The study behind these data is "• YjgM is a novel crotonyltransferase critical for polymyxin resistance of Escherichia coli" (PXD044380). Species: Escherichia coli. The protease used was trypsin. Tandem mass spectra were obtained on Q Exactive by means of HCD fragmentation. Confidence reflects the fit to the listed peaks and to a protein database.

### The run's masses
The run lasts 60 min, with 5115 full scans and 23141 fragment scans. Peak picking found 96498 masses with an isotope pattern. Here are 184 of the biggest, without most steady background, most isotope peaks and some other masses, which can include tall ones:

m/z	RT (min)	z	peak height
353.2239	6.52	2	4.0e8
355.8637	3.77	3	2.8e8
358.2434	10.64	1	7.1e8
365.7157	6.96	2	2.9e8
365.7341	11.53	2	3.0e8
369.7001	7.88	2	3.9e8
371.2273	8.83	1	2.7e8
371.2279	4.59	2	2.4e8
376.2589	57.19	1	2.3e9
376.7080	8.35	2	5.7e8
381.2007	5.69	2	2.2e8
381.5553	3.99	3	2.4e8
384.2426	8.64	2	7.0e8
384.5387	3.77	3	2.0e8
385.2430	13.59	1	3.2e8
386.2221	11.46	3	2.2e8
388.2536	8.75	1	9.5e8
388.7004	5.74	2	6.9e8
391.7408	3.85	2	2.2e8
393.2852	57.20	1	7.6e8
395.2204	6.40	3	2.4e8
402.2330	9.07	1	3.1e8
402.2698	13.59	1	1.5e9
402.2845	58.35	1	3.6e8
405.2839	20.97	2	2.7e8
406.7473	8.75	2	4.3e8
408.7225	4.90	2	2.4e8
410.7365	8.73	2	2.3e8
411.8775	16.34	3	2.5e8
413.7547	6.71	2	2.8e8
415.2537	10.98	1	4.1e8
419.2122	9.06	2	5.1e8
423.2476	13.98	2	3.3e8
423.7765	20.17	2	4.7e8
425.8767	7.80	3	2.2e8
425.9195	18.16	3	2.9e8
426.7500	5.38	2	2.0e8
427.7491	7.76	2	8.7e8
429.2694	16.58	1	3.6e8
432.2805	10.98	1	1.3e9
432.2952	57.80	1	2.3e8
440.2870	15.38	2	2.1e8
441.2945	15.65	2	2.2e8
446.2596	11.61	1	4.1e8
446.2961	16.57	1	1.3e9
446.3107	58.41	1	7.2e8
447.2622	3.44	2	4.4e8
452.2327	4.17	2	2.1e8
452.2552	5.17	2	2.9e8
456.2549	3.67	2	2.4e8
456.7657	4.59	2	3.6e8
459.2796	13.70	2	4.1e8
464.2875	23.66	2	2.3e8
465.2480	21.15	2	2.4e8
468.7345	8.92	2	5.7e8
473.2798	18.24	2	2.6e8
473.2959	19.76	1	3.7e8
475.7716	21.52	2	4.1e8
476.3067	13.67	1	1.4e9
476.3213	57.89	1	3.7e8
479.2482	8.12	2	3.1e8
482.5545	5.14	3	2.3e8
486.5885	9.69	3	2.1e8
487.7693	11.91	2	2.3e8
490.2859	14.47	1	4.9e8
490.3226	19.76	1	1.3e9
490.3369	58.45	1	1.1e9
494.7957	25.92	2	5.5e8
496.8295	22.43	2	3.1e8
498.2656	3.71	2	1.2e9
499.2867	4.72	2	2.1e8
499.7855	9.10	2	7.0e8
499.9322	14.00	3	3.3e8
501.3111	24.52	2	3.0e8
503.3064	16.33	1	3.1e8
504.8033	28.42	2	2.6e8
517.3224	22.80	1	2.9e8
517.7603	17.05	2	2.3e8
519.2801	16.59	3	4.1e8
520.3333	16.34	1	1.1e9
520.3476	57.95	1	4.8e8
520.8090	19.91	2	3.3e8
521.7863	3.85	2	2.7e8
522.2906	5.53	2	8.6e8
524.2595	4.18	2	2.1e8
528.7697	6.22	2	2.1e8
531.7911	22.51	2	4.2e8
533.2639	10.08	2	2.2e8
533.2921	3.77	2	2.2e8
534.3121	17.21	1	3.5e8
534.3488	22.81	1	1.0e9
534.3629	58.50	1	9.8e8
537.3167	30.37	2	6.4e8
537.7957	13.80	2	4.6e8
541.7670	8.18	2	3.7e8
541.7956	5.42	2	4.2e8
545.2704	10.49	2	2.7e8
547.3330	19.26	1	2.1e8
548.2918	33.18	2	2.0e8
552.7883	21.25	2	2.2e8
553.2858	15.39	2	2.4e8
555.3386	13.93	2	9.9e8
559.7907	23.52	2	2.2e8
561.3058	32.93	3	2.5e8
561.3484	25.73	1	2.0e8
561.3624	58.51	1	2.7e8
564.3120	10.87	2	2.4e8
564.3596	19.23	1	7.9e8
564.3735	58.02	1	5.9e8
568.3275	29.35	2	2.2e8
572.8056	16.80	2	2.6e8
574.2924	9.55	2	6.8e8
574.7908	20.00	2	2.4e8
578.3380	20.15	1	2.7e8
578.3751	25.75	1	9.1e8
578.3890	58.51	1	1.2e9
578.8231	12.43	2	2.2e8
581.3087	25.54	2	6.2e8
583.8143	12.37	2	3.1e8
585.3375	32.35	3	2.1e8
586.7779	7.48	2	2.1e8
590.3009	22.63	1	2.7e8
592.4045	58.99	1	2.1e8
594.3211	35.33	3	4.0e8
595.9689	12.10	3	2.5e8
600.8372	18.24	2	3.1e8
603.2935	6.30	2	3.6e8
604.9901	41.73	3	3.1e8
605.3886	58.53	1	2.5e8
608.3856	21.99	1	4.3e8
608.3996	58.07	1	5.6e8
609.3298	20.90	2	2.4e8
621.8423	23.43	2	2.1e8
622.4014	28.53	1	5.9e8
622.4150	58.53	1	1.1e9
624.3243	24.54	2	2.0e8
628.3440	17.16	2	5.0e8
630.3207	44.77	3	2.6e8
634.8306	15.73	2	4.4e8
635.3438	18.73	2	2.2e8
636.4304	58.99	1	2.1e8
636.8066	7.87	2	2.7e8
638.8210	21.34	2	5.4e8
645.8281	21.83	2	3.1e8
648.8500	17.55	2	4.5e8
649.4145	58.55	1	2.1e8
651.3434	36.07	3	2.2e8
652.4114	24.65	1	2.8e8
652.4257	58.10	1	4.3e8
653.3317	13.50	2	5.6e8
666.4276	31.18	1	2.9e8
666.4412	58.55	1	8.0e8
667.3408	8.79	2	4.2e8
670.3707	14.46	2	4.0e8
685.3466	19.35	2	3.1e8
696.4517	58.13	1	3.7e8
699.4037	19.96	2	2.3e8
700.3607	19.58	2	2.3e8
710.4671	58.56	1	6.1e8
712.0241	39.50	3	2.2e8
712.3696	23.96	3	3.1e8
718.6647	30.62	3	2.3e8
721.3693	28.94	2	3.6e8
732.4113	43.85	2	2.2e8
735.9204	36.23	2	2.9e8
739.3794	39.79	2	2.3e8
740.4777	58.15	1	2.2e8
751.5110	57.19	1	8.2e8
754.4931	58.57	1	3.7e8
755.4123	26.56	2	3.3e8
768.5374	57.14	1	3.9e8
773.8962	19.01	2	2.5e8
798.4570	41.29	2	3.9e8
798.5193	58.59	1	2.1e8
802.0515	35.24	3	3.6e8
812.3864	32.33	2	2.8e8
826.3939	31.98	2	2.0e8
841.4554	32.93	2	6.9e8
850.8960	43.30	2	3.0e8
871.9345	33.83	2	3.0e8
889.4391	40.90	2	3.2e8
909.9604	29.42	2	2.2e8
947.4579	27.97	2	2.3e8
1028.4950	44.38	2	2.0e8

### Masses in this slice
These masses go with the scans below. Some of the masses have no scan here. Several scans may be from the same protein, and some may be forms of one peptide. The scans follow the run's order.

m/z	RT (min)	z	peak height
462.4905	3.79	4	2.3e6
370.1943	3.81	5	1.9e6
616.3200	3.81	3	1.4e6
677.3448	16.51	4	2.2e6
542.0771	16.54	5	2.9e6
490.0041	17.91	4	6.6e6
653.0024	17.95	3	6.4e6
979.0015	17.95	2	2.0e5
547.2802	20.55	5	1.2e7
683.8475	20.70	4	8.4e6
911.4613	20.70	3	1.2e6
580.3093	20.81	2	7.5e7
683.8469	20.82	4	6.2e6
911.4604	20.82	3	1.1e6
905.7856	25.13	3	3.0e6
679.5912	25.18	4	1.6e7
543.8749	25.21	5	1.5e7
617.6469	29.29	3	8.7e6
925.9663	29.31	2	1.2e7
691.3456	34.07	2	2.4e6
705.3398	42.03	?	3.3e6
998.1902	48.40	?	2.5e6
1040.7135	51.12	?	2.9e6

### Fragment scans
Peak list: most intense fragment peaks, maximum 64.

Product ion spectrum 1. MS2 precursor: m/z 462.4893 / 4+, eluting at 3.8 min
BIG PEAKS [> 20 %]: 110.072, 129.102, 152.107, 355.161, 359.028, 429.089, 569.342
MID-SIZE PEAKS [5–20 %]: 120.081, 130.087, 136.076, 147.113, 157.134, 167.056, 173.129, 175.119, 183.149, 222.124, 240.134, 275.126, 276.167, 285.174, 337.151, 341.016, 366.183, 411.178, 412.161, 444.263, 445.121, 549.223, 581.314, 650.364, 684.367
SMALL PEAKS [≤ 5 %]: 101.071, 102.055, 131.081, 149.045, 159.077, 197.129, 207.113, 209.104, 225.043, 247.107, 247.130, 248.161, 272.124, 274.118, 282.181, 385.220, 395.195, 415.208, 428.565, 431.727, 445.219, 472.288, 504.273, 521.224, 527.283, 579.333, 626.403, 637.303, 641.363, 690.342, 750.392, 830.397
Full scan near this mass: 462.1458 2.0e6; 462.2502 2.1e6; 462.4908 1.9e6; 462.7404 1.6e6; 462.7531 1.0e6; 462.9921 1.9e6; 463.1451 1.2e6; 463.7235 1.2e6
Interpreted peaks:
* 101.071 = a1
* 110.072 = H immonium
* 129.102 = y1-H2O
* 130.087 = y1-NH3
* 136.076 = Y immonium
* 147.113 = y1
* 248.161 = y2
* 274.118 = b2-H2O
* 282.181 = int(PLA)
* 385.220 = y3
* 411.178 = b3-H2O
* 412.161 = b3-NH3
* 415.208 = b7-H2O++
* 504.273 = y4-H2O
* 527.283 = y9-H2O++
* 549.223 = b4-NH3
* 637.303 = y5
* 641.363 = y11++
* 750.392 = y6
* 830.397 = b7-NH3
Peptide call: QYHHPLAIHLDHHTK, 90%

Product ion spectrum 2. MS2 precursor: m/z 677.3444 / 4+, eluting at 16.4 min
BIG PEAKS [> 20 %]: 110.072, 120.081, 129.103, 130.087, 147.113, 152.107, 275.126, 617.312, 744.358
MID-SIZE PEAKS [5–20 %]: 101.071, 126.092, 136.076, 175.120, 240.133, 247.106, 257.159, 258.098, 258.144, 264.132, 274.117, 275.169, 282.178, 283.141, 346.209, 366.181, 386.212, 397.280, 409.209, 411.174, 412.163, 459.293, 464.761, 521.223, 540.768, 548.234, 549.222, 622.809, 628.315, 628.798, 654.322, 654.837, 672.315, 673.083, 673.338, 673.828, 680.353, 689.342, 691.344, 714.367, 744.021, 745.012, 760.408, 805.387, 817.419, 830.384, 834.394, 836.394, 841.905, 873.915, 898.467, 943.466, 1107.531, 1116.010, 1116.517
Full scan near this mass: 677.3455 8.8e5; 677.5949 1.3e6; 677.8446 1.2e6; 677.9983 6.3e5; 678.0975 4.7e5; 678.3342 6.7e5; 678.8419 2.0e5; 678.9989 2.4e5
Interpreted peaks:
* 101.071 = a1
* 110.072 = H immonium
* 120.081 = F immonium
* 126.092 = K(ac)-NH3 immonium
* 129.103 = y1-H2O
* 130.087 = y1-NH3
* 136.076 = Y immonium
* 147.113 = y1
* 257.159 = y2-H2O
* 258.144 = y2-NH3
* 264.132 = a2
* 274.117 = b2-H2O
* 275.169 = y2
* 282.178 = int(PLA)
* 283.141 = b7+++
* 346.209 = y3
* 411.174 = b3-H2O
* 412.163 = b3-NH3
* 459.293 = y4
* 540.768 = b9-NH3++
* 548.234 = b4-H2O
* 549.222 = b4-NH3
* 622.809 = y10++
* 654.322 = b11-H2O++
* 654.837 = b11-NH3++
* 672.315 = y6-NH3
* 673.083 = precursor-NH3++++
* 673.338 = b16+++
* 689.342 = y6
* 691.344 = y11++
* 714.367 = y18+++
* 805.387 = y13++
* 830.384 = b7-NH3
* 836.394 = y7
* 841.905 = b14-H2O++
* 873.915 = y14++
* 943.466 = b8-NH3
* 1116.010 = b18-NH3++
* 1116.517 = b18-NH3++ iso1
Peptide call: QYHHPLAIHLDHHTK(ac)FDDIAQK, 85%

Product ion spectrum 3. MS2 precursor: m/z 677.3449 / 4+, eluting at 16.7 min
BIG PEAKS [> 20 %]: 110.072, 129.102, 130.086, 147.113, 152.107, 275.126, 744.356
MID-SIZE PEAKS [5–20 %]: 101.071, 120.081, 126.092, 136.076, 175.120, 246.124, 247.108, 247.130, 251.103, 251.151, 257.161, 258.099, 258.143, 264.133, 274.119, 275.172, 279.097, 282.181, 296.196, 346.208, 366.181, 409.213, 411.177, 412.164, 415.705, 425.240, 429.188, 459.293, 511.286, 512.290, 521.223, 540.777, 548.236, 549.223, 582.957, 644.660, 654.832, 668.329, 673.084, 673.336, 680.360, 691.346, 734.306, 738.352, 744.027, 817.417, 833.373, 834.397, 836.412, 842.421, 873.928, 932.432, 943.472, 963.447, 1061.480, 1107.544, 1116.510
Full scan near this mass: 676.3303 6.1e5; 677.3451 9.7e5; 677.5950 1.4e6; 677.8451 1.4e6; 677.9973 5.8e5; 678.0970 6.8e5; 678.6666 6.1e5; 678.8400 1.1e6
Interpreted peaks:
* 101.071 = a1
* 110.072 = H immonium
* 120.081 = F immonium
* 126.092 = K(ac)-NH3 immonium
* 129.102 = y1-H2O
* 130.086 = y1-NH3
* 136.076 = Y immonium
* 147.113 = y1
* 247.130 = int(HH-CO)
* 251.151 = int(IH)
* 257.161 = y2-H2O
* 258.143 = y2-NH3
* 264.133 = a2
* 274.119 = b2-H2O
* 275.126 = int(HH)
* 275.172 = y2
* 282.181 = int(PLA)
* 346.208 = y3
* 411.177 = b3-H2O
* 412.164 = b3-NH3
* 415.705 = b7-NH3++
* 429.188 = b3
* 459.293 = y4
* 540.777 = b9-NH3++
* 548.236 = b4-H2O
* 549.223 = b4-NH3
* 582.957 = y14+++
* 654.832 = b11-NH3++
* 673.084 = precursor-NH3++++
* 673.336 = b16+++
* 691.346 = y11++
* 836.412 = y7
* 873.928 = y14++
* 943.472 = b8-NH3
Peptide call: QYHHPLAIHLDHHTK(ac)FDDIAQK, 35%

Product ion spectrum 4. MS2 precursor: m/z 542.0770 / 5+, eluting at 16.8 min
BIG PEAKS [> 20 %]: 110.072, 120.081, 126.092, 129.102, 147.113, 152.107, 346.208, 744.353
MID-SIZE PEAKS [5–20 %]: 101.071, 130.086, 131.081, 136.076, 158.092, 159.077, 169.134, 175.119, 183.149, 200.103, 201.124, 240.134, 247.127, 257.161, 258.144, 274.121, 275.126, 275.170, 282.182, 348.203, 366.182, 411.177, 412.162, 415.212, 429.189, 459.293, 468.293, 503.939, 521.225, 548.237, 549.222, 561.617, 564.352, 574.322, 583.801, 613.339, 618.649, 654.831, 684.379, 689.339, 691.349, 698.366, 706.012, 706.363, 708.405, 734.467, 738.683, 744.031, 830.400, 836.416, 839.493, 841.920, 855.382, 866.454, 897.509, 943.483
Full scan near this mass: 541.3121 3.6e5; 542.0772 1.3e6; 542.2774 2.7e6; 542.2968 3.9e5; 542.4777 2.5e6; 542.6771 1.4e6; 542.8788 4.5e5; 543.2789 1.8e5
Interpreted peaks:
* 101.071 = a1
* 110.072 = H immonium
* 120.081 = F immonium
* 126.092 = K(ac)-NH3 immonium
* 129.102 = y1-H2O
* 130.086 = y1-NH3
* 136.076 = Y immonium
* 147.113 = y1
* 200.103 = int(AQ)
* 257.161 = y2-H2O
* 258.144 = y2-NH3
* 274.121 = b2-H2O
* 275.126 = int(HH)
* 275.170 = y2
* 282.182 = int(PLA)
* 346.208 = y3
* 348.203 = int(HPL)
* 411.177 = b3-H2O
* 412.162 = b3-NH3
* 415.212 = b7-H2O++
* 429.189 = b3
* 459.293 = y4
* 548.237 = b4-H2O
* 549.222 = b4-NH3
* 574.322 = y5
* 654.831 = b11-NH3++
* 691.349 = y11++
* 830.400 = b7-NH3
* 836.416 = y7
* 841.920 = b14-H2O++
* 943.483 = b8-NH3
Peptide call: QYHHPLAIHLDHHTK(ac)FDDIAQK, 35%

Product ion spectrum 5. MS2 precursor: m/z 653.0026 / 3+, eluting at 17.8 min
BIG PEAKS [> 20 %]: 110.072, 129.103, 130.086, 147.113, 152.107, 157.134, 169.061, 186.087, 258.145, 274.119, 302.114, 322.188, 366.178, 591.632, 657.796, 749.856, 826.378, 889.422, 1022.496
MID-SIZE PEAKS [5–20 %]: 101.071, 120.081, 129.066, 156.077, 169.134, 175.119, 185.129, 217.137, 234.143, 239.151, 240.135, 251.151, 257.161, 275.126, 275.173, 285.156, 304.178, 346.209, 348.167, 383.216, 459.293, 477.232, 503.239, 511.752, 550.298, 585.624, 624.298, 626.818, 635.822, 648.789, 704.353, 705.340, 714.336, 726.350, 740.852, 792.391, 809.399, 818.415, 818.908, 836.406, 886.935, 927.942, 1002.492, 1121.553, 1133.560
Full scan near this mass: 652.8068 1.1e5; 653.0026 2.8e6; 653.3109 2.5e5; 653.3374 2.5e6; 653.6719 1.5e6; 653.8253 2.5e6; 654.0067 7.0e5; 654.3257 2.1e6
Against scan 2, this peptide measures about 749.36 Da lighter. Recurring here: scan 2's y1, y2, y3, y4 and y7.
Interpreted peaks:
* 101.071 = Q immonium
* 110.072 = H immonium
* 120.081 = F immonium
* 129.103 = y1-H2O
* 130.086 = y1-NH3
* 147.113 = y1
* 157.134 = a2
* 185.129 = b2
* 251.151 = int(IH)
* 257.161 = y2-H2O
* 258.145 = y2-NH3
* 275.126 = int(HH)
* 275.173 = y2
* 304.178 = b3-H2O
* 322.188 = b3
* 346.209 = y3
* 366.178 = int(HLD)
* 459.293 = y4
* 503.239 = int(HLDH)
* 550.298 = b5
* 591.632 = y14+++
* 626.818 = y10-H2O++
* 635.822 = y10++
* 704.353 = y11++
* 740.852 = b12-H2O++
* 749.856 = b12++
* 809.399 = y13-H2O++
* 818.415 = y13++
* 836.406 = y7
* 886.935 = y14++
Peptide call: AIHLDHHTK(cr)FDDIAQK, 90%

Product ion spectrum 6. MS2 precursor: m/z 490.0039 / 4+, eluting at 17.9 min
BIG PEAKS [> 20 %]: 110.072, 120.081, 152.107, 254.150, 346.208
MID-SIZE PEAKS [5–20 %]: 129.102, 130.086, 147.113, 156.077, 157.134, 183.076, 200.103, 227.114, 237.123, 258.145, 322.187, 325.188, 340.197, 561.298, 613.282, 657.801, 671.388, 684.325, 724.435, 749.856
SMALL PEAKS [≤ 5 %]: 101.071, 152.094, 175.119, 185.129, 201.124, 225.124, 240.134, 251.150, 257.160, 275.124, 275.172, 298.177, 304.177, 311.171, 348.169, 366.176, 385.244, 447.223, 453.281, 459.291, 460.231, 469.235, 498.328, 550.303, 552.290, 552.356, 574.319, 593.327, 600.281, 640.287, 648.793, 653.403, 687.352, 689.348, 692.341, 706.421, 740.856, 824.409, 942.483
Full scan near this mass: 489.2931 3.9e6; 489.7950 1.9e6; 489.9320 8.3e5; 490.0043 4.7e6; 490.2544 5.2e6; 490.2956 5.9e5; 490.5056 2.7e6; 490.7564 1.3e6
Same neutral mass as scan 5, at another charge and at about the same time. Recurring here: that scan's b2, b3, b5, b12++, y1, y2, y3 and y4.
Interpreted peaks:
* 101.071 = Q immonium
* 110.072 = H immonium
* 120.081 = F immonium
* 129.102 = y1-H2O
* 130.086 = y1-NH3
* 147.113 = y1
* 157.134 = a2
* 185.129 = b2
* 257.160 = y2-H2O
* 258.145 = y2-NH3
* 275.172 = y2
* 304.177 = b3-H2O
* 322.187 = b3
* 346.208 = y3
* 366.176 = int(HLD)
* 459.291 = y4
* 550.303 = b5
* 552.290 = b9-H2O++
* 561.298 = b9++
* 574.319 = y5
* 687.352 = b6
* 689.348 = y6
* 692.341 = b11++
* 740.856 = b12-H2O++
* 749.856 = b12++
* 824.409 = b7
Peptide call: AIHLDHHTK(cr)FDDIAQK, 90%

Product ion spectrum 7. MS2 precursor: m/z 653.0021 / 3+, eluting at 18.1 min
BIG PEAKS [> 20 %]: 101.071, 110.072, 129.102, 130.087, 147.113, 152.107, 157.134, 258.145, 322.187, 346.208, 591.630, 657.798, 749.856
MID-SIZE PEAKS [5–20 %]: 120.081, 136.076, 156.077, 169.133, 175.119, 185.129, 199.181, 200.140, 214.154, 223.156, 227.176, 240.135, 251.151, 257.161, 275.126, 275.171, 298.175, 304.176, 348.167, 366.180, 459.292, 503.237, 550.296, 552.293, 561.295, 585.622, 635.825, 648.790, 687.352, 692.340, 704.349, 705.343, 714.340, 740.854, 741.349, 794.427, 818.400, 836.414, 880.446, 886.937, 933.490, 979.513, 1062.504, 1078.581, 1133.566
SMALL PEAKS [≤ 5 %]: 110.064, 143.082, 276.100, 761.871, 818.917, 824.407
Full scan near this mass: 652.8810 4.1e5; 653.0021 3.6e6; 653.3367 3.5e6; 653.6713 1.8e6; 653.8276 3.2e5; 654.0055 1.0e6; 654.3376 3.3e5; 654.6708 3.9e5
Same precursor as scan 5 and at about the same time. The peaks in common include scan 5's y3, y4, y7, y10++, y11++, y13++, y14++ and y14+++.
Interpreted peaks:
* 101.071 = Q immonium
* 110.072 = H immonium
* 120.081 = F immonium
* 129.102 = y1-H2O
* 130.087 = y1-NH3
* 147.113 = y1
* 157.134 = a2
* 185.129 = b2
* 223.156 = int(IH-CO)
* 251.151 = int(IH)
* 257.161 = y2-H2O
* 258.145 = y2-NH3
* 275.126 = int(HH)
* 275.171 = y2
* 298.175 = int(TK(cr))
* 304.176 = b3-H2O
* 322.187 = b3
* 346.208 = y3
* 366.180 = int(HLD)
* 459.292 = y4
* 503.237 = int(HLDH)
* 550.296 = b5
* 552.293 = b9-H2O++
* 561.295 = b9++
* 591.630 = y14+++
* 635.825 = y10++
* 687.352 = b6
* 692.340 = b11++
* 704.349 = y11++
* 740.854 = b12-H2O++
* 741.349 = b12-NH3++
* 749.856 = b12++
* 761.871 = y12++
* 818.400 = y13++
* 824.407 = b7
* 836.414 = y7
* 886.937 = y14++
Peptide call: AIHLDHHTK(cr)FDDIAQK, 90%

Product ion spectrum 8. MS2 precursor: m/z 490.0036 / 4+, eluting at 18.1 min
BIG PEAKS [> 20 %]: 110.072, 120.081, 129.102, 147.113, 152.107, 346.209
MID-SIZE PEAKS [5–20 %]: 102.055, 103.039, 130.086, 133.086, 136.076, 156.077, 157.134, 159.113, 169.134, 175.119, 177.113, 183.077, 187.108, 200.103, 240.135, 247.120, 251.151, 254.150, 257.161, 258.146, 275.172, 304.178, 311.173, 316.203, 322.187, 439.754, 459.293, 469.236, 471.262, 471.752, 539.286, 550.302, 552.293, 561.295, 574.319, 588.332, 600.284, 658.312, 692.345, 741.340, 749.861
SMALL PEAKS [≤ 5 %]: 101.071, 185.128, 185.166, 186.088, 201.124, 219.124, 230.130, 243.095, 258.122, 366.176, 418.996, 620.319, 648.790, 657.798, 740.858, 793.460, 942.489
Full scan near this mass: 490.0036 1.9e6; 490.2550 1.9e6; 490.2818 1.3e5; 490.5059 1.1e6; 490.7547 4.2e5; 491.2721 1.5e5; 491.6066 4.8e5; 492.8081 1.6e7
The same neutral mass as scan 5, at another charge and at about the same time. Recurring here: scan 5's b2, b3, b5, b12++, y1, y2, y3 and y4.
Interpreted peaks:
* 101.071 = Q immonium
* 110.072 = H immonium
* 120.081 = F immonium
* 129.102 = y1-H2O
* 130.086 = y1-NH3
* 147.113 = y1
* 157.134 = a2
* 185.128 = b2
* 200.103 = int(AQ)
* 251.151 = int(IH)
* 257.161 = y2-H2O
* 258.146 = y2-NH3
* 275.172 = y2
* 304.178 = b3-H2O
* 322.187 = b3
* 346.209 = y3
* 366.176 = int(HLD)
* 459.293 = y4
* 550.302 = b5
* 552.293 = b9-H2O++
* 561.295 = b9++
* 574.319 = y5
* 692.345 = b11++
* 740.858 = b12-H2O++
* 741.340 = b12-NH3++
* 749.861 = b12++
Peptide call: AIHLDHHTK(cr)FDDIAQK, 90%

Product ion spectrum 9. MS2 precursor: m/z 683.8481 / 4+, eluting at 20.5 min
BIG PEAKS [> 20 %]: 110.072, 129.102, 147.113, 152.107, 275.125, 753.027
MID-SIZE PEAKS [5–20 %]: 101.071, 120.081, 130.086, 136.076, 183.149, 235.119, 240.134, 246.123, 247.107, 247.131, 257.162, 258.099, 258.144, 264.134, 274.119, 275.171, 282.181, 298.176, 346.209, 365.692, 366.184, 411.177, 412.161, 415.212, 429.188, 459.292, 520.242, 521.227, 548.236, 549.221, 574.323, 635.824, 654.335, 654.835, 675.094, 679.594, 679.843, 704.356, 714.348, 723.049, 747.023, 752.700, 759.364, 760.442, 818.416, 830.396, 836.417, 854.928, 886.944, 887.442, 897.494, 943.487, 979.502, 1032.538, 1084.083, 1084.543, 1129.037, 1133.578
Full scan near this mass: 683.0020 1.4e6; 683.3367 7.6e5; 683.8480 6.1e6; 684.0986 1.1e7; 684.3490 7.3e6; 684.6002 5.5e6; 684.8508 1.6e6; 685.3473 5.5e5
Against scan 6, this peptide measures about 775.38 Da heavier. Recurring here: scan 6's y1, y2, y3, y4 and y5.
Interpreted peaks:
* 101.071 = a1
* 110.072 = H immonium
* 120.081 = F immonium
* 129.102 = y1-H2O
* 130.086 = y1-NH3
* 136.076 = Y immonium
* 147.113 = y1
* 235.119 = int(HP)
* 247.131 = int(HH-CO)
* 257.162 = y2-H2O
* 258.144 = y2-NH3
* 264.134 = a2
* 274.119 = b2-H2O
* 275.125 = int(HH)
* 275.171 = y2
* 282.181 = int(PLA)
* 298.176 = int(TK(cr))
* 346.209 = y3
* 411.177 = b3-H2O
* 412.161 = b3-NH3
* 415.212 = b7-H2O++
* 429.188 = b3
* 459.292 = y4
* 548.236 = b4-H2O
* 549.221 = b4-NH3
* 574.323 = y5
* 635.824 = y10++
* 654.335 = b11-H2O++
* 654.835 = b11-NH3++
* 679.594 = precursor-NH3++++
* 679.843 = precursor-NH3++++ iso1
* 704.356 = y11++
* 723.049 = y18+++
* 759.364 = b6-NH3
* 818.416 = y13++
* 830.396 = b7-NH3
* 836.417 = y7
* 886.944 = y14++
* 887.442 = y14++ iso1
* 943.487 = y15++
* 1032.538 = y8
* 1084.083 = y18++
* 1129.037 = b18-NH3++
* 1133.578 = y9
Peptide call: QYHHPLAIHLDHHTK(cr)FDDIAQK, 99%

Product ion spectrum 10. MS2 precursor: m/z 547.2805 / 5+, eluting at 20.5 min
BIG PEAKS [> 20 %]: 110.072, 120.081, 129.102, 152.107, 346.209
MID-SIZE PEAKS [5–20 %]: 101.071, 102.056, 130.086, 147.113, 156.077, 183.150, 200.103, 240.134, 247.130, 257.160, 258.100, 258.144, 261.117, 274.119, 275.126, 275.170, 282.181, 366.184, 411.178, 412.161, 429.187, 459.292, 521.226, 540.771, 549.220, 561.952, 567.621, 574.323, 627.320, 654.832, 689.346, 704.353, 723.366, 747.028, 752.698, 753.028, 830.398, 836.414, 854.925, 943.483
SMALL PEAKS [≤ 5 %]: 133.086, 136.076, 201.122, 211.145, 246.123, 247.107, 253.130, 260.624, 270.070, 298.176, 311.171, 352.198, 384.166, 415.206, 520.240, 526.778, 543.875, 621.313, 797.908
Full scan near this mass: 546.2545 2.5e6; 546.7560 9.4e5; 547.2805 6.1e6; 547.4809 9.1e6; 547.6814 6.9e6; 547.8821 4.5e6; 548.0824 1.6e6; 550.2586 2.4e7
Same neutral mass as scan 9, in a different charge state and at about the same time. Shared peaks include that scan's y1, y2, y3, y4, y5, y7, y11++ and y15++.
Interpreted peaks:
* 101.071 = a1
* 110.072 = H immonium
* 120.081 = F immonium
* 129.102 = y1-H2O
* 130.086 = y1-NH3
* 136.076 = Y immonium
* 147.113 = y1
* 183.150 = int(PL-CO)
* 200.103 = int(AQ)
* 211.145 = int(PL)
* 247.130 = int(HH-CO)
* 257.160 = y2-H2O
* 258.144 = y2-NH3
* 274.119 = b2-H2O
* 275.126 = int(HH)
* 275.170 = y2
* 282.181 = int(PLA)
* 298.176 = int(TK(cr))
* 346.209 = y3
* 411.178 = b3-H2O
* 412.161 = b3-NH3
* 415.206 = b7-H2O++
* 429.187 = b3
* 459.292 = y4
* 540.771 = b9-NH3++
* 543.875 = precursor-NH3^5
* 549.220 = b4-NH3
* 567.621 = b14+++
* 574.323 = y5
* 654.832 = b11-NH3++
* 689.346 = y6
* 704.353 = y11++
* 830.398 = b7-NH3
* 836.414 = y7
* 943.483 = y15++
Peptide call: QYHHPLAIHLDHHTK(cr)FDDIAQK, 99%

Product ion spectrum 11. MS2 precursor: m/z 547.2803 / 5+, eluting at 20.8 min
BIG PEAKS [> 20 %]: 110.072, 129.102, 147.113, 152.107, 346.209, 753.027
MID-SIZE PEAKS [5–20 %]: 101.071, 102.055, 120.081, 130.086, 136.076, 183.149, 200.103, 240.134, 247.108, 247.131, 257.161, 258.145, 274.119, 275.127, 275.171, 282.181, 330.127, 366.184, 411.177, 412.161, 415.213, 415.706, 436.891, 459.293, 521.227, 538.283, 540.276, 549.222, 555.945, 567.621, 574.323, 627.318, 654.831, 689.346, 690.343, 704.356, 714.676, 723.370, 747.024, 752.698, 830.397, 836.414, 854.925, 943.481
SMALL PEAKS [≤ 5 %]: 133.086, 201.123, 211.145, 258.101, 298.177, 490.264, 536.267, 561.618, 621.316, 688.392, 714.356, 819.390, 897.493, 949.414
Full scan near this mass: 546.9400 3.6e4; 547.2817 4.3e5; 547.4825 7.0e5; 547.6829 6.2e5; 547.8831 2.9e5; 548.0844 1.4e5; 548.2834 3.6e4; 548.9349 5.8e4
The same precursor as scan 10 and at about the same time. Shared peaks include that scan's y2, y3, y4, y5, y6, y7, y11++ and y15++.
Interpreted peaks:
* 101.071 = a1
* 110.072 = H immonium
* 120.081 = F immonium
* 129.102 = y1-H2O
* 130.086 = y1-NH3
* 136.076 = Y immonium
* 147.113 = y1
* 183.149 = int(PL-CO)
* 200.103 = int(AQ)
* 211.145 = int(PL)
* 247.131 = int(HH-CO)
* 257.161 = y2-H2O
* 258.145 = y2-NH3
* 274.119 = b2-H2O
* 275.127 = int(HH)
* 275.171 = y2
* 282.181 = int(PLA)
* 298.177 = int(TK(cr))
* 346.209 = y3
* 411.177 = b3-H2O
* 412.161 = b3-NH3
* 415.213 = b7-H2O++
* 415.706 = b7-NH3++
* 459.293 = y4
* 540.276 = b9-H2O++
* 549.222 = b4-NH3
* 567.621 = b14+++
* 574.323 = y5
* 627.318 = y10-NH3++
* 654.831 = b11-NH3++
* 689.346 = y6
* 704.356 = y11++
* 819.390 = y7-NH3
* 830.397 = b7-NH3
* 836.414 = y7
* 943.481 = y15++
Peptide call: QYHHPLAIHLDHHTK(cr)FDDIAQK, 90%

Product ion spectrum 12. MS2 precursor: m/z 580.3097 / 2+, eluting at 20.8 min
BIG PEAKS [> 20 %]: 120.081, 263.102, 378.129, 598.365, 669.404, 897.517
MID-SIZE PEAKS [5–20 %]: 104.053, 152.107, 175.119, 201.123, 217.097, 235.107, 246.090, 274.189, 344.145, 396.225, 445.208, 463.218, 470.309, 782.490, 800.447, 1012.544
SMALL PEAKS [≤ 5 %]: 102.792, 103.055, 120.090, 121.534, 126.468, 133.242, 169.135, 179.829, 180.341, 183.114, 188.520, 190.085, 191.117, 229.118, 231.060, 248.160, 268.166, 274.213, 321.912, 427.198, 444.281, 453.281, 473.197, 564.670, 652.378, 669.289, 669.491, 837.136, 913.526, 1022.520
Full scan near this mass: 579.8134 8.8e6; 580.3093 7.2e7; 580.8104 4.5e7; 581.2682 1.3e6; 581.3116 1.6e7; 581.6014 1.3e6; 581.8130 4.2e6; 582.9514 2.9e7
Interpreted peaks:
* 120.081 = F immonium
* 175.119 = y1
* 201.123 = int(DI-CO)
* 229.118 = int(DI)
* 231.060 = int(DD)
* 235.107 = a2
* 263.102 = b2
* 274.189 = y2
* 344.145 = int(DDI)
* 378.129 = b3
* 396.225 = int(AQK(cr))
* 453.281 = y3-NH3
* 470.309 = y3
* 598.365 = y4
* 652.378 = y5-NH3
* 669.404 = y5
* 782.490 = y6
* 897.517 = y7
* 1012.544 = y8
Peptide call: FDDIAQK(cr)VR, 99%

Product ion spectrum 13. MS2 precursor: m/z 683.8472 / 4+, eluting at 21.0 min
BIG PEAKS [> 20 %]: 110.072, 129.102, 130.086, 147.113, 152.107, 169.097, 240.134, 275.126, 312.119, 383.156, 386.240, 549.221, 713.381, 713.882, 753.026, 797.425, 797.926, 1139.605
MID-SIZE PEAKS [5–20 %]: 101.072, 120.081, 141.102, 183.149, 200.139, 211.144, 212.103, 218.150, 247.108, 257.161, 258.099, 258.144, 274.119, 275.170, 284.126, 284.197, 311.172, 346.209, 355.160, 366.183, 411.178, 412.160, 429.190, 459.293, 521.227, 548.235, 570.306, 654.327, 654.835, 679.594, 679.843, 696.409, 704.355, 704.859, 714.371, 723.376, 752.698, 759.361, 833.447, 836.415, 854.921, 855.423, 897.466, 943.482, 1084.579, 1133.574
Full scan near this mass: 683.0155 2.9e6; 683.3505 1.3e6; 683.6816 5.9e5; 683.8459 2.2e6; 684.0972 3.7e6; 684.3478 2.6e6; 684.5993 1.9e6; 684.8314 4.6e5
The same precursor as scan 9. Shared peaks include scan 9's y1, y2, y3, y4, y7, y9, y11++ and y15++.
Interpreted peaks:
* 101.072 = a1
* 110.072 = H immonium
* 120.081 = F immonium
* 129.102 = y1-H2O
* 130.086 = y1-NH3
* 147.113 = y1
* 257.161 = y2-H2O
* 258.144 = y2-NH3
* 274.119 = b2-H2O
* 275.170 = y2
* 346.209 = y3
* 411.178 = b3-H2O
* 412.160 = b3-NH3
* 429.190 = b3
* 459.293 = y4
* 548.235 = b4-H2O
* 549.221 = b4-NH3
* 679.594 = precursor-NH3++++
* 679.843 = precursor-NH3++++ iso1
* 704.355 = y11++
* 704.859 = y11++ iso1
* 759.361 = b6-NH3
* 836.415 = y7
* 943.482 = y15++
* 1133.574 = y9
Peptide call: QYHHPLAIHLDHHTK(cr)FDDIAQK, 90%

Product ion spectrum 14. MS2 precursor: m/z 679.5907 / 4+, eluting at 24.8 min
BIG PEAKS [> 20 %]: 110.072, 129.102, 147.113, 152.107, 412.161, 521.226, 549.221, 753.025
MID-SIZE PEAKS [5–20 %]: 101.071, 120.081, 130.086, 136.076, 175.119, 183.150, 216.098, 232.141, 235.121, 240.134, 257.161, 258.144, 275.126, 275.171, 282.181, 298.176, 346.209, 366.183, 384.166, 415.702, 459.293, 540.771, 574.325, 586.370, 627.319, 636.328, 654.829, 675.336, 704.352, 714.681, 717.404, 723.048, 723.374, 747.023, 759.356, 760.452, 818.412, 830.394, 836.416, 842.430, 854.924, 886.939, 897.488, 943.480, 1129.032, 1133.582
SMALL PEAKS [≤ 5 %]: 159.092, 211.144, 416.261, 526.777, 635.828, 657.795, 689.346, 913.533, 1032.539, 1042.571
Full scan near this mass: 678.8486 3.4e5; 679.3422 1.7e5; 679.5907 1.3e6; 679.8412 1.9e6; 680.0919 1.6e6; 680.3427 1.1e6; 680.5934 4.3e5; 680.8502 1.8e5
Relative to scan 13, this peptide measures about 17.03 Da lighter. The peaks in common include that scan's y1, y2, y3, y4, y7, y9 and y11++. Shifted by that mass: scan 13's b3 to 412.161.
Interpreted peaks:
* 101.071 = Q immonium
* 110.072 = H immonium
* 120.081 = F immonium
* 129.102 = y1-H2O
* 130.086 = y1-NH3
* 136.076 = Y immonium
* 147.113 = y1
* 183.150 = int(PL-CO)
* 211.144 = int(PL)
* 216.098 = b5+++
* 235.121 = int(HP)
* 257.161 = y2-H2O
* 258.144 = y2-NH3
* 275.126 = int(HH)
* 275.171 = y2
* 282.181 = int(PLA)
* 298.176 = int(TK(cr))
* 346.209 = y3
* 384.166 = a3
* 412.161 = b3
* 415.702 = b7++
* 459.293 = y4
* 521.226 = a4
* 540.771 = b9++
* 549.221 = b4
* 574.325 = y5
* 627.319 = b15+++
* 635.828 = y10++
* 636.328 = y10++ iso1
* 654.829 = b11++
* 675.336 = precursor-NH3++++
* 689.346 = y6
* 704.352 = y11++
* 714.681 = b17+++
* 723.048 = y18+++
* 753.025 = b18+++
* 759.356 = b6
* 818.412 = y13++
* 830.394 = b7
* 836.416 = y7
* 886.939 = y14++
* 943.480 = b8
* 1032.539 = y8
* 1129.032 = b18++
* 1133.582 = y9
Peptide call: (pyro)-QYHHPLAIHLDHHTK(cr)FDDIAQK, 99%

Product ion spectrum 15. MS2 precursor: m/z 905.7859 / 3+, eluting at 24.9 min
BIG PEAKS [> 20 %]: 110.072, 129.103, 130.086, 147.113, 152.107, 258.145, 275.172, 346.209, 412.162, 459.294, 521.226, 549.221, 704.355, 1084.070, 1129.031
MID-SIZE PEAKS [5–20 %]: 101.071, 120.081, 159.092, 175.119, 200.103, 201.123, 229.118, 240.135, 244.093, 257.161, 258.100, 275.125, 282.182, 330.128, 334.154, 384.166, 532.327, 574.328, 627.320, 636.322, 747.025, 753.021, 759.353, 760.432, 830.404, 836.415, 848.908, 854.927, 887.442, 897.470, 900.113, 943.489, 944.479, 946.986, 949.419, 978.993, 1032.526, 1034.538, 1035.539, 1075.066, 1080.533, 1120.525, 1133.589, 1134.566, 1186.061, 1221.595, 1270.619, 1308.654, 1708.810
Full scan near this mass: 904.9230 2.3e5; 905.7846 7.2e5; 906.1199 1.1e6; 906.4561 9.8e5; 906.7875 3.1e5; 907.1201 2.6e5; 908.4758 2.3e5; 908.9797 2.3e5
The same neutral mass as scan 14, at another charge and at about the same time. Shared peaks include that scan's y2, y3, y4, y5, y7, y8, y9 and y11++.
Interpreted peaks:
* 101.071 = Q immonium
* 110.072 = H immonium
* 120.081 = F immonium
* 129.103 = y1-H2O
* 130.086 = y1-NH3
* 147.113 = y1
* 200.103 = int(AQ)
* 201.123 = int(LD-CO)
* 229.118 = int(LD)
* 257.161 = y2-H2O
* 258.145 = y2-NH3
* 275.125 = int(HH)
* 275.172 = y2
* 282.182 = int(PLA)
* 346.209 = y3
* 384.166 = a3
* 412.162 = b3
* 459.294 = y4
* 521.226 = a4
* 532.327 = int(PLAIH)
* 549.221 = b4
* 574.328 = y5
* 627.320 = y10-NH3++
* 704.355 = y11++
* 759.353 = b6
* 830.404 = b7
* 836.415 = y7
* 900.113 = precursor-NH3+++
* 943.489 = b8
* 978.993 = y16++
* 1032.526 = y8
* 1035.539 = y17++
* 1075.066 = y18-H2O++
* 1080.533 = b9
* 1084.070 = y18++
* 1120.525 = b18-NH3++
* 1129.031 = b18++
* 1133.589 = y9
* 1270.619 = y10
* 1308.654 = b11
Peptide call: (pyro)-QYHHPLAIHLDHHTK(cr)FDDIAQK, 99%

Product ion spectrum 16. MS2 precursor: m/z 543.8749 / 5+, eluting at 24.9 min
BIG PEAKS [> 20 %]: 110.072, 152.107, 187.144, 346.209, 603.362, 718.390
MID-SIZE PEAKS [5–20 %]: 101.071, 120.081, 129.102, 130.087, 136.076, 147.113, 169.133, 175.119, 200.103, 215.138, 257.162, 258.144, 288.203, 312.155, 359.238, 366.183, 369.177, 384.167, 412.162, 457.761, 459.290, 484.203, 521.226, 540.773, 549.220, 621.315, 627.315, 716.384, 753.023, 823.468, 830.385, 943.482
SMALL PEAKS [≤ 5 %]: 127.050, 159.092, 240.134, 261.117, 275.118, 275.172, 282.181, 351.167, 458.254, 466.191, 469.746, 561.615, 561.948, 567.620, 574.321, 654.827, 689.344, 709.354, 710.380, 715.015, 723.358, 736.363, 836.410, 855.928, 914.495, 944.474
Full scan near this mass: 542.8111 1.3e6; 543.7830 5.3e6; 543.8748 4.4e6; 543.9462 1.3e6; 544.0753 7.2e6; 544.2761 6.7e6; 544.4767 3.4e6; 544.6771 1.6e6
The same neutral mass as scan 15, in a different charge state and at about the same time. Recurring here: scan 15's b7, b8, y1, y2, y3, y4, y5 and y7.
Interpreted peaks:
* 101.071 = Q immonium
* 110.072 = H immonium
* 120.081 = F immonium
* 129.102 = y1-H2O
* 130.087 = y1-NH3
* 136.076 = Y immonium
* 147.113 = y1
* 257.162 = y2-H2O
* 258.144 = y2-NH3
* 275.118 = b4++
* 275.172 = y2
* 282.181 = int(PLA)
* 346.209 = y3
* 384.167 = a3
* 412.162 = b3
* 459.290 = y4
* 521.226 = a4
* 540.773 = b9++
* 549.220 = b4
* 561.948 = b14+++
* 574.321 = y5
* 627.315 = b15+++
* 654.827 = b11++
* 689.344 = y6
* 723.358 = b12++
* 753.023 = b18+++
* 830.385 = b7
* 836.410 = y7
* 943.482 = b8
Peptide call: (pyro)-QYHHPLAIHLDHHTK(cr)FDDIAQK, 99%

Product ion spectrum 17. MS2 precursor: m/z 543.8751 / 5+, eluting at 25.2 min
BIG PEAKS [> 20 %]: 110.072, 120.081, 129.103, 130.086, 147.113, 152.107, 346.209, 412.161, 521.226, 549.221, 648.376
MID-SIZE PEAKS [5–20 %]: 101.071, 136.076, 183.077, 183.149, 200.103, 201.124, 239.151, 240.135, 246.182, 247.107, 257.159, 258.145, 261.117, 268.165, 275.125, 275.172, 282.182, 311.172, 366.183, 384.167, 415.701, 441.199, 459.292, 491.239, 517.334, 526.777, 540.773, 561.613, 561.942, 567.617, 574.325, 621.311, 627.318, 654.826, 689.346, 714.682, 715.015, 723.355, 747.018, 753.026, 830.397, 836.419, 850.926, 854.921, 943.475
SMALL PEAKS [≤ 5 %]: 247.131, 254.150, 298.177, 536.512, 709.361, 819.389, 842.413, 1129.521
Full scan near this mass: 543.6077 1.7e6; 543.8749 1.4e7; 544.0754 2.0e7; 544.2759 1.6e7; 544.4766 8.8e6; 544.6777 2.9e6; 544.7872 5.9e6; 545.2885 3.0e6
Same precursor as scan 16 and at about the same time. The peaks in common include scan 16's b18+++, y1, y2, y3, y4, y5, y6 and y7.
Interpreted peaks:
* 101.071 = Q immonium
* 110.072 = H immonium
* 120.081 = F immonium
* 129.103 = y1-H2O
* 130.086 = y1-NH3
* 136.076 = Y immonium
* 147.113 = y1
* 200.103 = int(AQ)
* 247.107 = a2
* 247.131 = int(HH-CO)
* 257.159 = y2-H2O
* 258.145 = y2-NH3
* 275.125 = int(HH)
* 275.172 = y2
* 282.182 = int(PLA)
* 298.177 = int(TK(cr))
* 346.209 = y3
* 384.167 = a3
* 412.161 = b3
* 415.701 = b7++
* 459.292 = y4
* 521.226 = a4
* 540.773 = b9++
* 549.221 = b4
* 561.942 = b14+++
* 574.325 = y5
* 627.318 = b15+++
* 654.826 = b11++
* 689.346 = y6
* 714.682 = b17+++
* 715.015 = b17+++ iso1
* 723.355 = b12++
* 753.026 = b18+++
* 819.389 = y7-NH3
* 830.397 = b7
* 836.419 = y7
* 842.413 = b14++
* 943.475 = b8
Peptide call: (pyro)-QYHHPLAIHLDHHTK(cr)FDDIAQK, 99%

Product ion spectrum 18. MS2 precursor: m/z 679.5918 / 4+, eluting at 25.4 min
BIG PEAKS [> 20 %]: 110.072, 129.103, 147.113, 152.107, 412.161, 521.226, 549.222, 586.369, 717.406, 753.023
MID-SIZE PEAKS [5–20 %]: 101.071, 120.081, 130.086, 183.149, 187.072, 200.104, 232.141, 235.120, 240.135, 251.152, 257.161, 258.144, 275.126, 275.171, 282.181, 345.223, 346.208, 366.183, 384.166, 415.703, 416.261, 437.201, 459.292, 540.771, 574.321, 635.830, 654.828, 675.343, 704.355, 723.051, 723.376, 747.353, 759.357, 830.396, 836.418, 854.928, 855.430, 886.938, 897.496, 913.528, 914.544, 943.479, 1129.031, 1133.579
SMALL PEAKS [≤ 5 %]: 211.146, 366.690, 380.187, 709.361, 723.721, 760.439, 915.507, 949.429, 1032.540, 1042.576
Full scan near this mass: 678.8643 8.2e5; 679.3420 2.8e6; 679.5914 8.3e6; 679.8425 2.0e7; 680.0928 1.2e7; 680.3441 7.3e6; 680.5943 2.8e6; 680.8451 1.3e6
The same neutral mass as scan 16, at another charge and at about the same time. The peaks in common include scan 16's b11++, b18+++, y1, y2, y3, y4, y5 and y7.
Interpreted peaks:
* 101.071 = Q immonium
* 110.072 = H immonium
* 120.081 = F immonium
* 129.103 = y1-H2O
* 130.086 = y1-NH3
* 147.113 = y1
* 183.149 = int(PL-CO)
* 200.104 = int(AQ)
* 211.146 = int(PL)
* 235.120 = int(HP)
* 251.152 = int(IH)
* 257.161 = y2-H2O
* 258.144 = y2-NH3
* 275.126 = int(HH)
* 275.171 = y2
* 282.181 = int(PLA)
* 346.208 = y3
* 380.187 = b6++
* 384.166 = a3
* 412.161 = b3
* 415.703 = b7++
* 459.292 = y4
* 521.226 = a4
* 540.771 = b9++
* 549.222 = b4
* 574.321 = y5
* 635.830 = y10++
* 654.828 = b11++
* 704.355 = y11++
* 723.051 = y18+++
* 753.023 = b18+++
* 759.357 = b6
* 830.396 = b7
* 836.418 = y7
* 886.938 = y14++
* 943.479 = b8
* 1032.540 = y8
* 1129.031 = b18++
* 1133.579 = y9
Peptide call: (pyro)-QYHHPLAIHLDHHTK(cr)FDDIAQK, 99%

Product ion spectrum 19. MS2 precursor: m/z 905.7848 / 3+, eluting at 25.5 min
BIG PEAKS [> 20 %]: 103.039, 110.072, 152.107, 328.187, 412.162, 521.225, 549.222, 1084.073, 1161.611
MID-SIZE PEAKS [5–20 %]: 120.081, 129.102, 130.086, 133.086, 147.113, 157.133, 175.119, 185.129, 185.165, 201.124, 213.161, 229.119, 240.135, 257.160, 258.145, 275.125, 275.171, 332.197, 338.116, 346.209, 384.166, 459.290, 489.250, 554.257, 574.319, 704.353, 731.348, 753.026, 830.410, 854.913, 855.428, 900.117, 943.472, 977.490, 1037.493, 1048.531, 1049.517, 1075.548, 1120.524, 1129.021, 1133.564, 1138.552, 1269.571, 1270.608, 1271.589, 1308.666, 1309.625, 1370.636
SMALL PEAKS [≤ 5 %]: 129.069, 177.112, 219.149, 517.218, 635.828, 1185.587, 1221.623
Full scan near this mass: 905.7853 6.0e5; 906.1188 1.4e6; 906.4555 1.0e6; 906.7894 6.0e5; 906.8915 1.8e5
The same neutral mass as scan 14, at another charge. Recurring here: scan 14's y1, y2, y3, y4, y5, y9, y10++ and y11++.
Interpreted peaks:
* 110.072 = H immonium
* 120.081 = F immonium
* 129.102 = y1-H2O
* 130.086 = y1-NH3
* 147.113 = y1
* 257.160 = y2-H2O
* 258.145 = y2-NH3
* 275.171 = y2
* 346.209 = y3
* 384.166 = a3
* 412.162 = b3
* 459.290 = y4
* 521.225 = a4
* 549.222 = b4
* 574.319 = y5
* 635.828 = y10++
* 704.353 = y11++
* 830.410 = b7
* 900.117 = precursor-NH3+++
* 943.472 = b8
* 1075.548 = y18-NH3++
* 1084.073 = y18++
* 1120.524 = b18-NH3++
* 1129.021 = b18++
* 1133.564 = y9
* 1185.587 = b19++
* 1308.666 = b11
Peptide call: (pyro)-QYHHPLAIHLDHHTK(cr)FDDIAQK, 99%

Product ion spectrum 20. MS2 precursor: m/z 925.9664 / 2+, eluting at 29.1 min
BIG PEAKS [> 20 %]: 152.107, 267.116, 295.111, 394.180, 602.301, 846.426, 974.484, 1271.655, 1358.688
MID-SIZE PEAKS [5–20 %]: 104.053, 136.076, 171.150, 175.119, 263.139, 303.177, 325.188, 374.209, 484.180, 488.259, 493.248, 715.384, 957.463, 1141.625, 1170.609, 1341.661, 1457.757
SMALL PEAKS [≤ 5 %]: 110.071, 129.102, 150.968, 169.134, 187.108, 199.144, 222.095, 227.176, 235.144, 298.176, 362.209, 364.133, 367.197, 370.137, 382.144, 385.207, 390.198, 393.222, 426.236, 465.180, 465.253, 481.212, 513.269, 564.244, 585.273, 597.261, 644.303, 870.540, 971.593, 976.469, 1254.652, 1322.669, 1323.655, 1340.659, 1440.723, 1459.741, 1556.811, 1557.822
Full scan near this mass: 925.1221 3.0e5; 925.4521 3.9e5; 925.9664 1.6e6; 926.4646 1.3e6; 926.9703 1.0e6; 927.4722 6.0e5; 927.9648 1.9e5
Interpreted peaks:
* 104.053 = M immonium
* 136.076 = Y immonium
* 171.150 = int(VV-CO)
* 175.119 = y1
* 187.108 = int(VS)
* 199.144 = int(VV)
* 235.144 = int(YV-CO)
* 263.139 = int(YV)
* 267.116 = a2
* 295.111 = b2
* 298.176 = int(TK(cr))
* 303.177 = y2
* 325.188 = int(K(cr)Q)
* 362.209 = int(YVV)
* 367.197 = int(STK(cr)-H2O)
* 385.207 = int(STK(cr))
* 394.180 = b3
* 426.236 = int(TK(cr)Q)
* 465.253 = a4
* 488.259 = y4
* 493.248 = b4
* 513.269 = int(STK(cr)Q)
* 585.273 = y5-NH3
* 602.301 = y5
* 715.384 = y6
* 846.426 = y7
* 957.463 = y8-NH3
* 974.484 = y8
* 1170.609 = y9
* 1271.655 = y10
* 1341.661 = y11-NH3
* 1358.688 = y11
* 1440.723 = y12-NH3
* 1457.757 = y12
* 1556.811 = y13
* 1557.822 = y13 iso1
Peptide call: MYVVSTK(cr)QMLNNAQR, 99%

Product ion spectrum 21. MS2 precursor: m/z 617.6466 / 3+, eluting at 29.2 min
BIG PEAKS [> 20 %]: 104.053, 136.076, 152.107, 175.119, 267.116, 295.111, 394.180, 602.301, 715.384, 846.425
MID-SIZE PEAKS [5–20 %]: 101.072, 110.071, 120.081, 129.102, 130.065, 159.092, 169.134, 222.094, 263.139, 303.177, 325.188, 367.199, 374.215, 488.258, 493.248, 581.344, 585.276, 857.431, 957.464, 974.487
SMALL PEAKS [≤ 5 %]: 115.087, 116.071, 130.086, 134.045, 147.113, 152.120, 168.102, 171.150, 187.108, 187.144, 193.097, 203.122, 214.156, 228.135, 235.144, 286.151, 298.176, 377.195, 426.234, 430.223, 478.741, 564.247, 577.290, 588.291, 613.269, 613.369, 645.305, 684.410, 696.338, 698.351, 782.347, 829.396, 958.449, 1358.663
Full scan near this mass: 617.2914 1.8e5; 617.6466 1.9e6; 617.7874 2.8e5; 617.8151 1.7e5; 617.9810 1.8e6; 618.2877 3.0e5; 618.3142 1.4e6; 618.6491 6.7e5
The same neutral mass as scan 20, in a different charge state and at about the same time. Recurring here: scan 20's b4, y1, y2, y4, y5, y6, y7 and y8.
Interpreted peaks:
* 101.072 = Q immonium
* 104.053 = M immonium
* 136.076 = Y immonium
* 175.119 = y1
* 187.108 = int(VS)
* 228.135 = int(LN)
* 235.144 = int(YV-CO)
* 263.139 = int(YV)
* 267.116 = a2
* 286.151 = y2-NH3
* 295.111 = b2
* 298.176 = int(TK(cr))
* 303.177 = y2
* 325.188 = int(K(cr)Q)
* 374.215 = y3
* 394.180 = b3
* 426.234 = int(TK(cr)Q)
* 430.223 = b7-H2O++
* 488.258 = y4
* 493.248 = b4
* 577.290 = y9-NH3++
* 585.276 = y5-NH3
* 602.301 = y5
* 698.351 = y6-NH3
* 715.384 = y6
* 829.396 = y7-NH3
* 846.425 = y7
* 957.464 = y8-NH3
* 974.487 = y8
Peptide call: MYVVSTK(cr)QMLNNAQR, 99%

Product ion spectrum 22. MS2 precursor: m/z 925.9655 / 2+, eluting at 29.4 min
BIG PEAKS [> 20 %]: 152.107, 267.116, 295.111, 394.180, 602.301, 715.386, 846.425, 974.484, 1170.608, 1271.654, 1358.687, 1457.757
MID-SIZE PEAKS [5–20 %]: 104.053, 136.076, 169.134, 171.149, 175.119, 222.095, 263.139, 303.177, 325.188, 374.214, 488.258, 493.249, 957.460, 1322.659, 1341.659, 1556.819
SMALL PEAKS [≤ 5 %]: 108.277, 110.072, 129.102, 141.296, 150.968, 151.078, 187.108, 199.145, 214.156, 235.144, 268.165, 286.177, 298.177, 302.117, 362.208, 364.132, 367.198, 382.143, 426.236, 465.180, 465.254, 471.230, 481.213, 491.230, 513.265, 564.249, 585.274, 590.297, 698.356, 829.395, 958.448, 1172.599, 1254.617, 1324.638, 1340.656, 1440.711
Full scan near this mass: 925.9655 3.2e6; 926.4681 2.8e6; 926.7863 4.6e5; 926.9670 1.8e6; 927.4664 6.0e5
The same neutral mass as scan 21, at another charge and at about the same time. The peaks in common include that scan's y1, y2, y3, y4, y5, y6, y7 and y8.
Interpreted peaks:
* 104.053 = M immonium
* 136.076 = Y immonium
* 171.149 = int(VV-CO)
* 175.119 = y1
* 187.108 = int(VS)
* 199.145 = int(VV)
* 235.144 = int(YV-CO)
* 263.139 = int(YV)
* 267.116 = a2
* 268.165 = int(VVS-H2O)
* 286.177 = int(VVS)
* 295.111 = b2
* 298.177 = int(TK(cr))
* 303.177 = y2
* 325.188 = int(K(cr)Q)
* 362.208 = int(YVV)
* 374.214 = y3
* 394.180 = b3
* 426.236 = int(TK(cr)Q)
* 465.254 = a4
* 471.230 = y4-NH3
* 488.258 = y4
* 493.249 = b4
* 513.265 = int(STK(cr)Q)
* 585.274 = y5-NH3
* 602.301 = y5
* 698.356 = y6-NH3
* 715.386 = y6
* 829.395 = y7-NH3
* 846.425 = y7
* 957.460 = y8-NH3
* 974.484 = y8
* 1170.608 = y9
* 1254.617 = y10-NH3
* 1271.654 = y10
* 1341.659 = y11-NH3
* 1358.687 = y11
* 1457.757 = y12
* 1556.819 = y13
Peptide call: MYVVSTK(cr)QMLNNAQR, 99%

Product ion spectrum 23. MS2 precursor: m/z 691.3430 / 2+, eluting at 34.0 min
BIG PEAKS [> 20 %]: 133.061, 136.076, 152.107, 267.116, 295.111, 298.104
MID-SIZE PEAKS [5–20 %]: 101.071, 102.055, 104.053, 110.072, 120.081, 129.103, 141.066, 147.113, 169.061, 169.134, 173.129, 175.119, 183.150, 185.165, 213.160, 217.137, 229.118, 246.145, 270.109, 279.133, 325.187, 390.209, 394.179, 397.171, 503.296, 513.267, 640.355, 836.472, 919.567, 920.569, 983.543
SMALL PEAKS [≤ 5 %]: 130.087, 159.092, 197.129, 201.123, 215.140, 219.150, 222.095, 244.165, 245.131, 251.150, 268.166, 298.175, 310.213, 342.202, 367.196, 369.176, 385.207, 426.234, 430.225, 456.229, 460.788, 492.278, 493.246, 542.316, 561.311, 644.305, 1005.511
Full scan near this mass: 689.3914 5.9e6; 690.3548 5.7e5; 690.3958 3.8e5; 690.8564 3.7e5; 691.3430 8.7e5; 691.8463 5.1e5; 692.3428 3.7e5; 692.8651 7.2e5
Relative to scan 22, this peptide measures about 469.25 Da lighter. Recurring here: scan 22's b2, b3 and b4. Moved by the same mass: that scan's y5 to 133.061 (y1 here), y6 to 246.145 (y2 here).
Interpreted peaks:
* 101.071 = Q immonium
* 104.053 = M immonium
* 133.061 = y1
* 136.076 = Y immonium
* 229.118 = y2-NH3
* 246.145 = y2
* 267.116 = a2
* 295.111 = b2
* 367.196 = int(STK(cr)-H2O)
* 385.207 = int(STK(cr))
* 394.179 = b3
* 426.234 = int(TK(cr)Q)
* 430.225 = b7-H2O++
* 456.229 = int(K(cr)QM)
* 493.246 = b4
* 513.267 = int(STK(cr)Q)
* 1005.511 = b8
Peptide call: MYVVSTK(cr)QMLN, 90%

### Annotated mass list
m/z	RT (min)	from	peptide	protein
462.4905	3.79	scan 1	QYHHPLAIHLDHHTK	gatY
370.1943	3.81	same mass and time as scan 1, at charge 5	QYHHPLAIHLDHHTK	gatY
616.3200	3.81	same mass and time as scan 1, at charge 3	QYHHPLAIHLDHHTK	gatY
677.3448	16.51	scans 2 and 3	QYHHPLAIHLDHHTK(ac)FDDIAQK	gatY
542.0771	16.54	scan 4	QYHHPLAIHLDHHTK(ac)FDDIAQK (only a guess)	gatY, if the peptide is right
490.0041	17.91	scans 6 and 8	AIHLDHHTK(cr)FDDIAQK	gatY
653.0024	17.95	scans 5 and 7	AIHLDHHTK(cr)FDDIAQK	gatY
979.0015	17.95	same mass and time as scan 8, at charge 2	AIHLDHHTK(cr)FDDIAQK	gatY
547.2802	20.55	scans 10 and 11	QYHHPLAIHLDHHTK(cr)FDDIAQK	gatY
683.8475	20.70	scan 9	QYHHPLAIHLDHHTK(cr)FDDIAQK	gatY
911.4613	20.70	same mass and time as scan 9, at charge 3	QYHHPLAIHLDHHTK(cr)FDDIAQK	gatY
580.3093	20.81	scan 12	FDDIAQK(cr)VR	gatY
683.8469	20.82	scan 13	QYHHPLAIHLDHHTK(cr)FDDIAQK	gatY
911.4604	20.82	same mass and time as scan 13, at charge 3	QYHHPLAIHLDHHTK(cr)FDDIAQK	gatY
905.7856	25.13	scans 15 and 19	(pyro)-QYHHPLAIHLDHHTK(cr)FDDIAQK	gatY
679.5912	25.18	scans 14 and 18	(pyro)-QYHHPLAIHLDHHTK(cr)FDDIAQK	gatY
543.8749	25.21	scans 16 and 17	(pyro)-QYHHPLAIHLDHHTK(cr)FDDIAQK	gatY
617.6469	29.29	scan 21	MYVVSTK(cr)QMLNNAQR	gatY
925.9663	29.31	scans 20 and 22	MYVVSTK(cr)QMLNNAQR	gatY
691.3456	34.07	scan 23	MYVVSTK(cr)QMLN	gatY
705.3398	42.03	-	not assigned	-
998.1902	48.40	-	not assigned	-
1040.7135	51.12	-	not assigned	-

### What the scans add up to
- Scans 1, 2, 5, 6, 7, 8, 9, 10, 11, 12, 13, 14, 15, 16, 17, 18, 19, 20, 21, 22 and 23: 6 peptides of D-tagatose-1,6-bisphosphate aldolase subunit GatY (gatY, P0C8J6). These scans cover residues 1-15 and 72-95 of its 284 residues. Scans 3 and 4 may belong here too.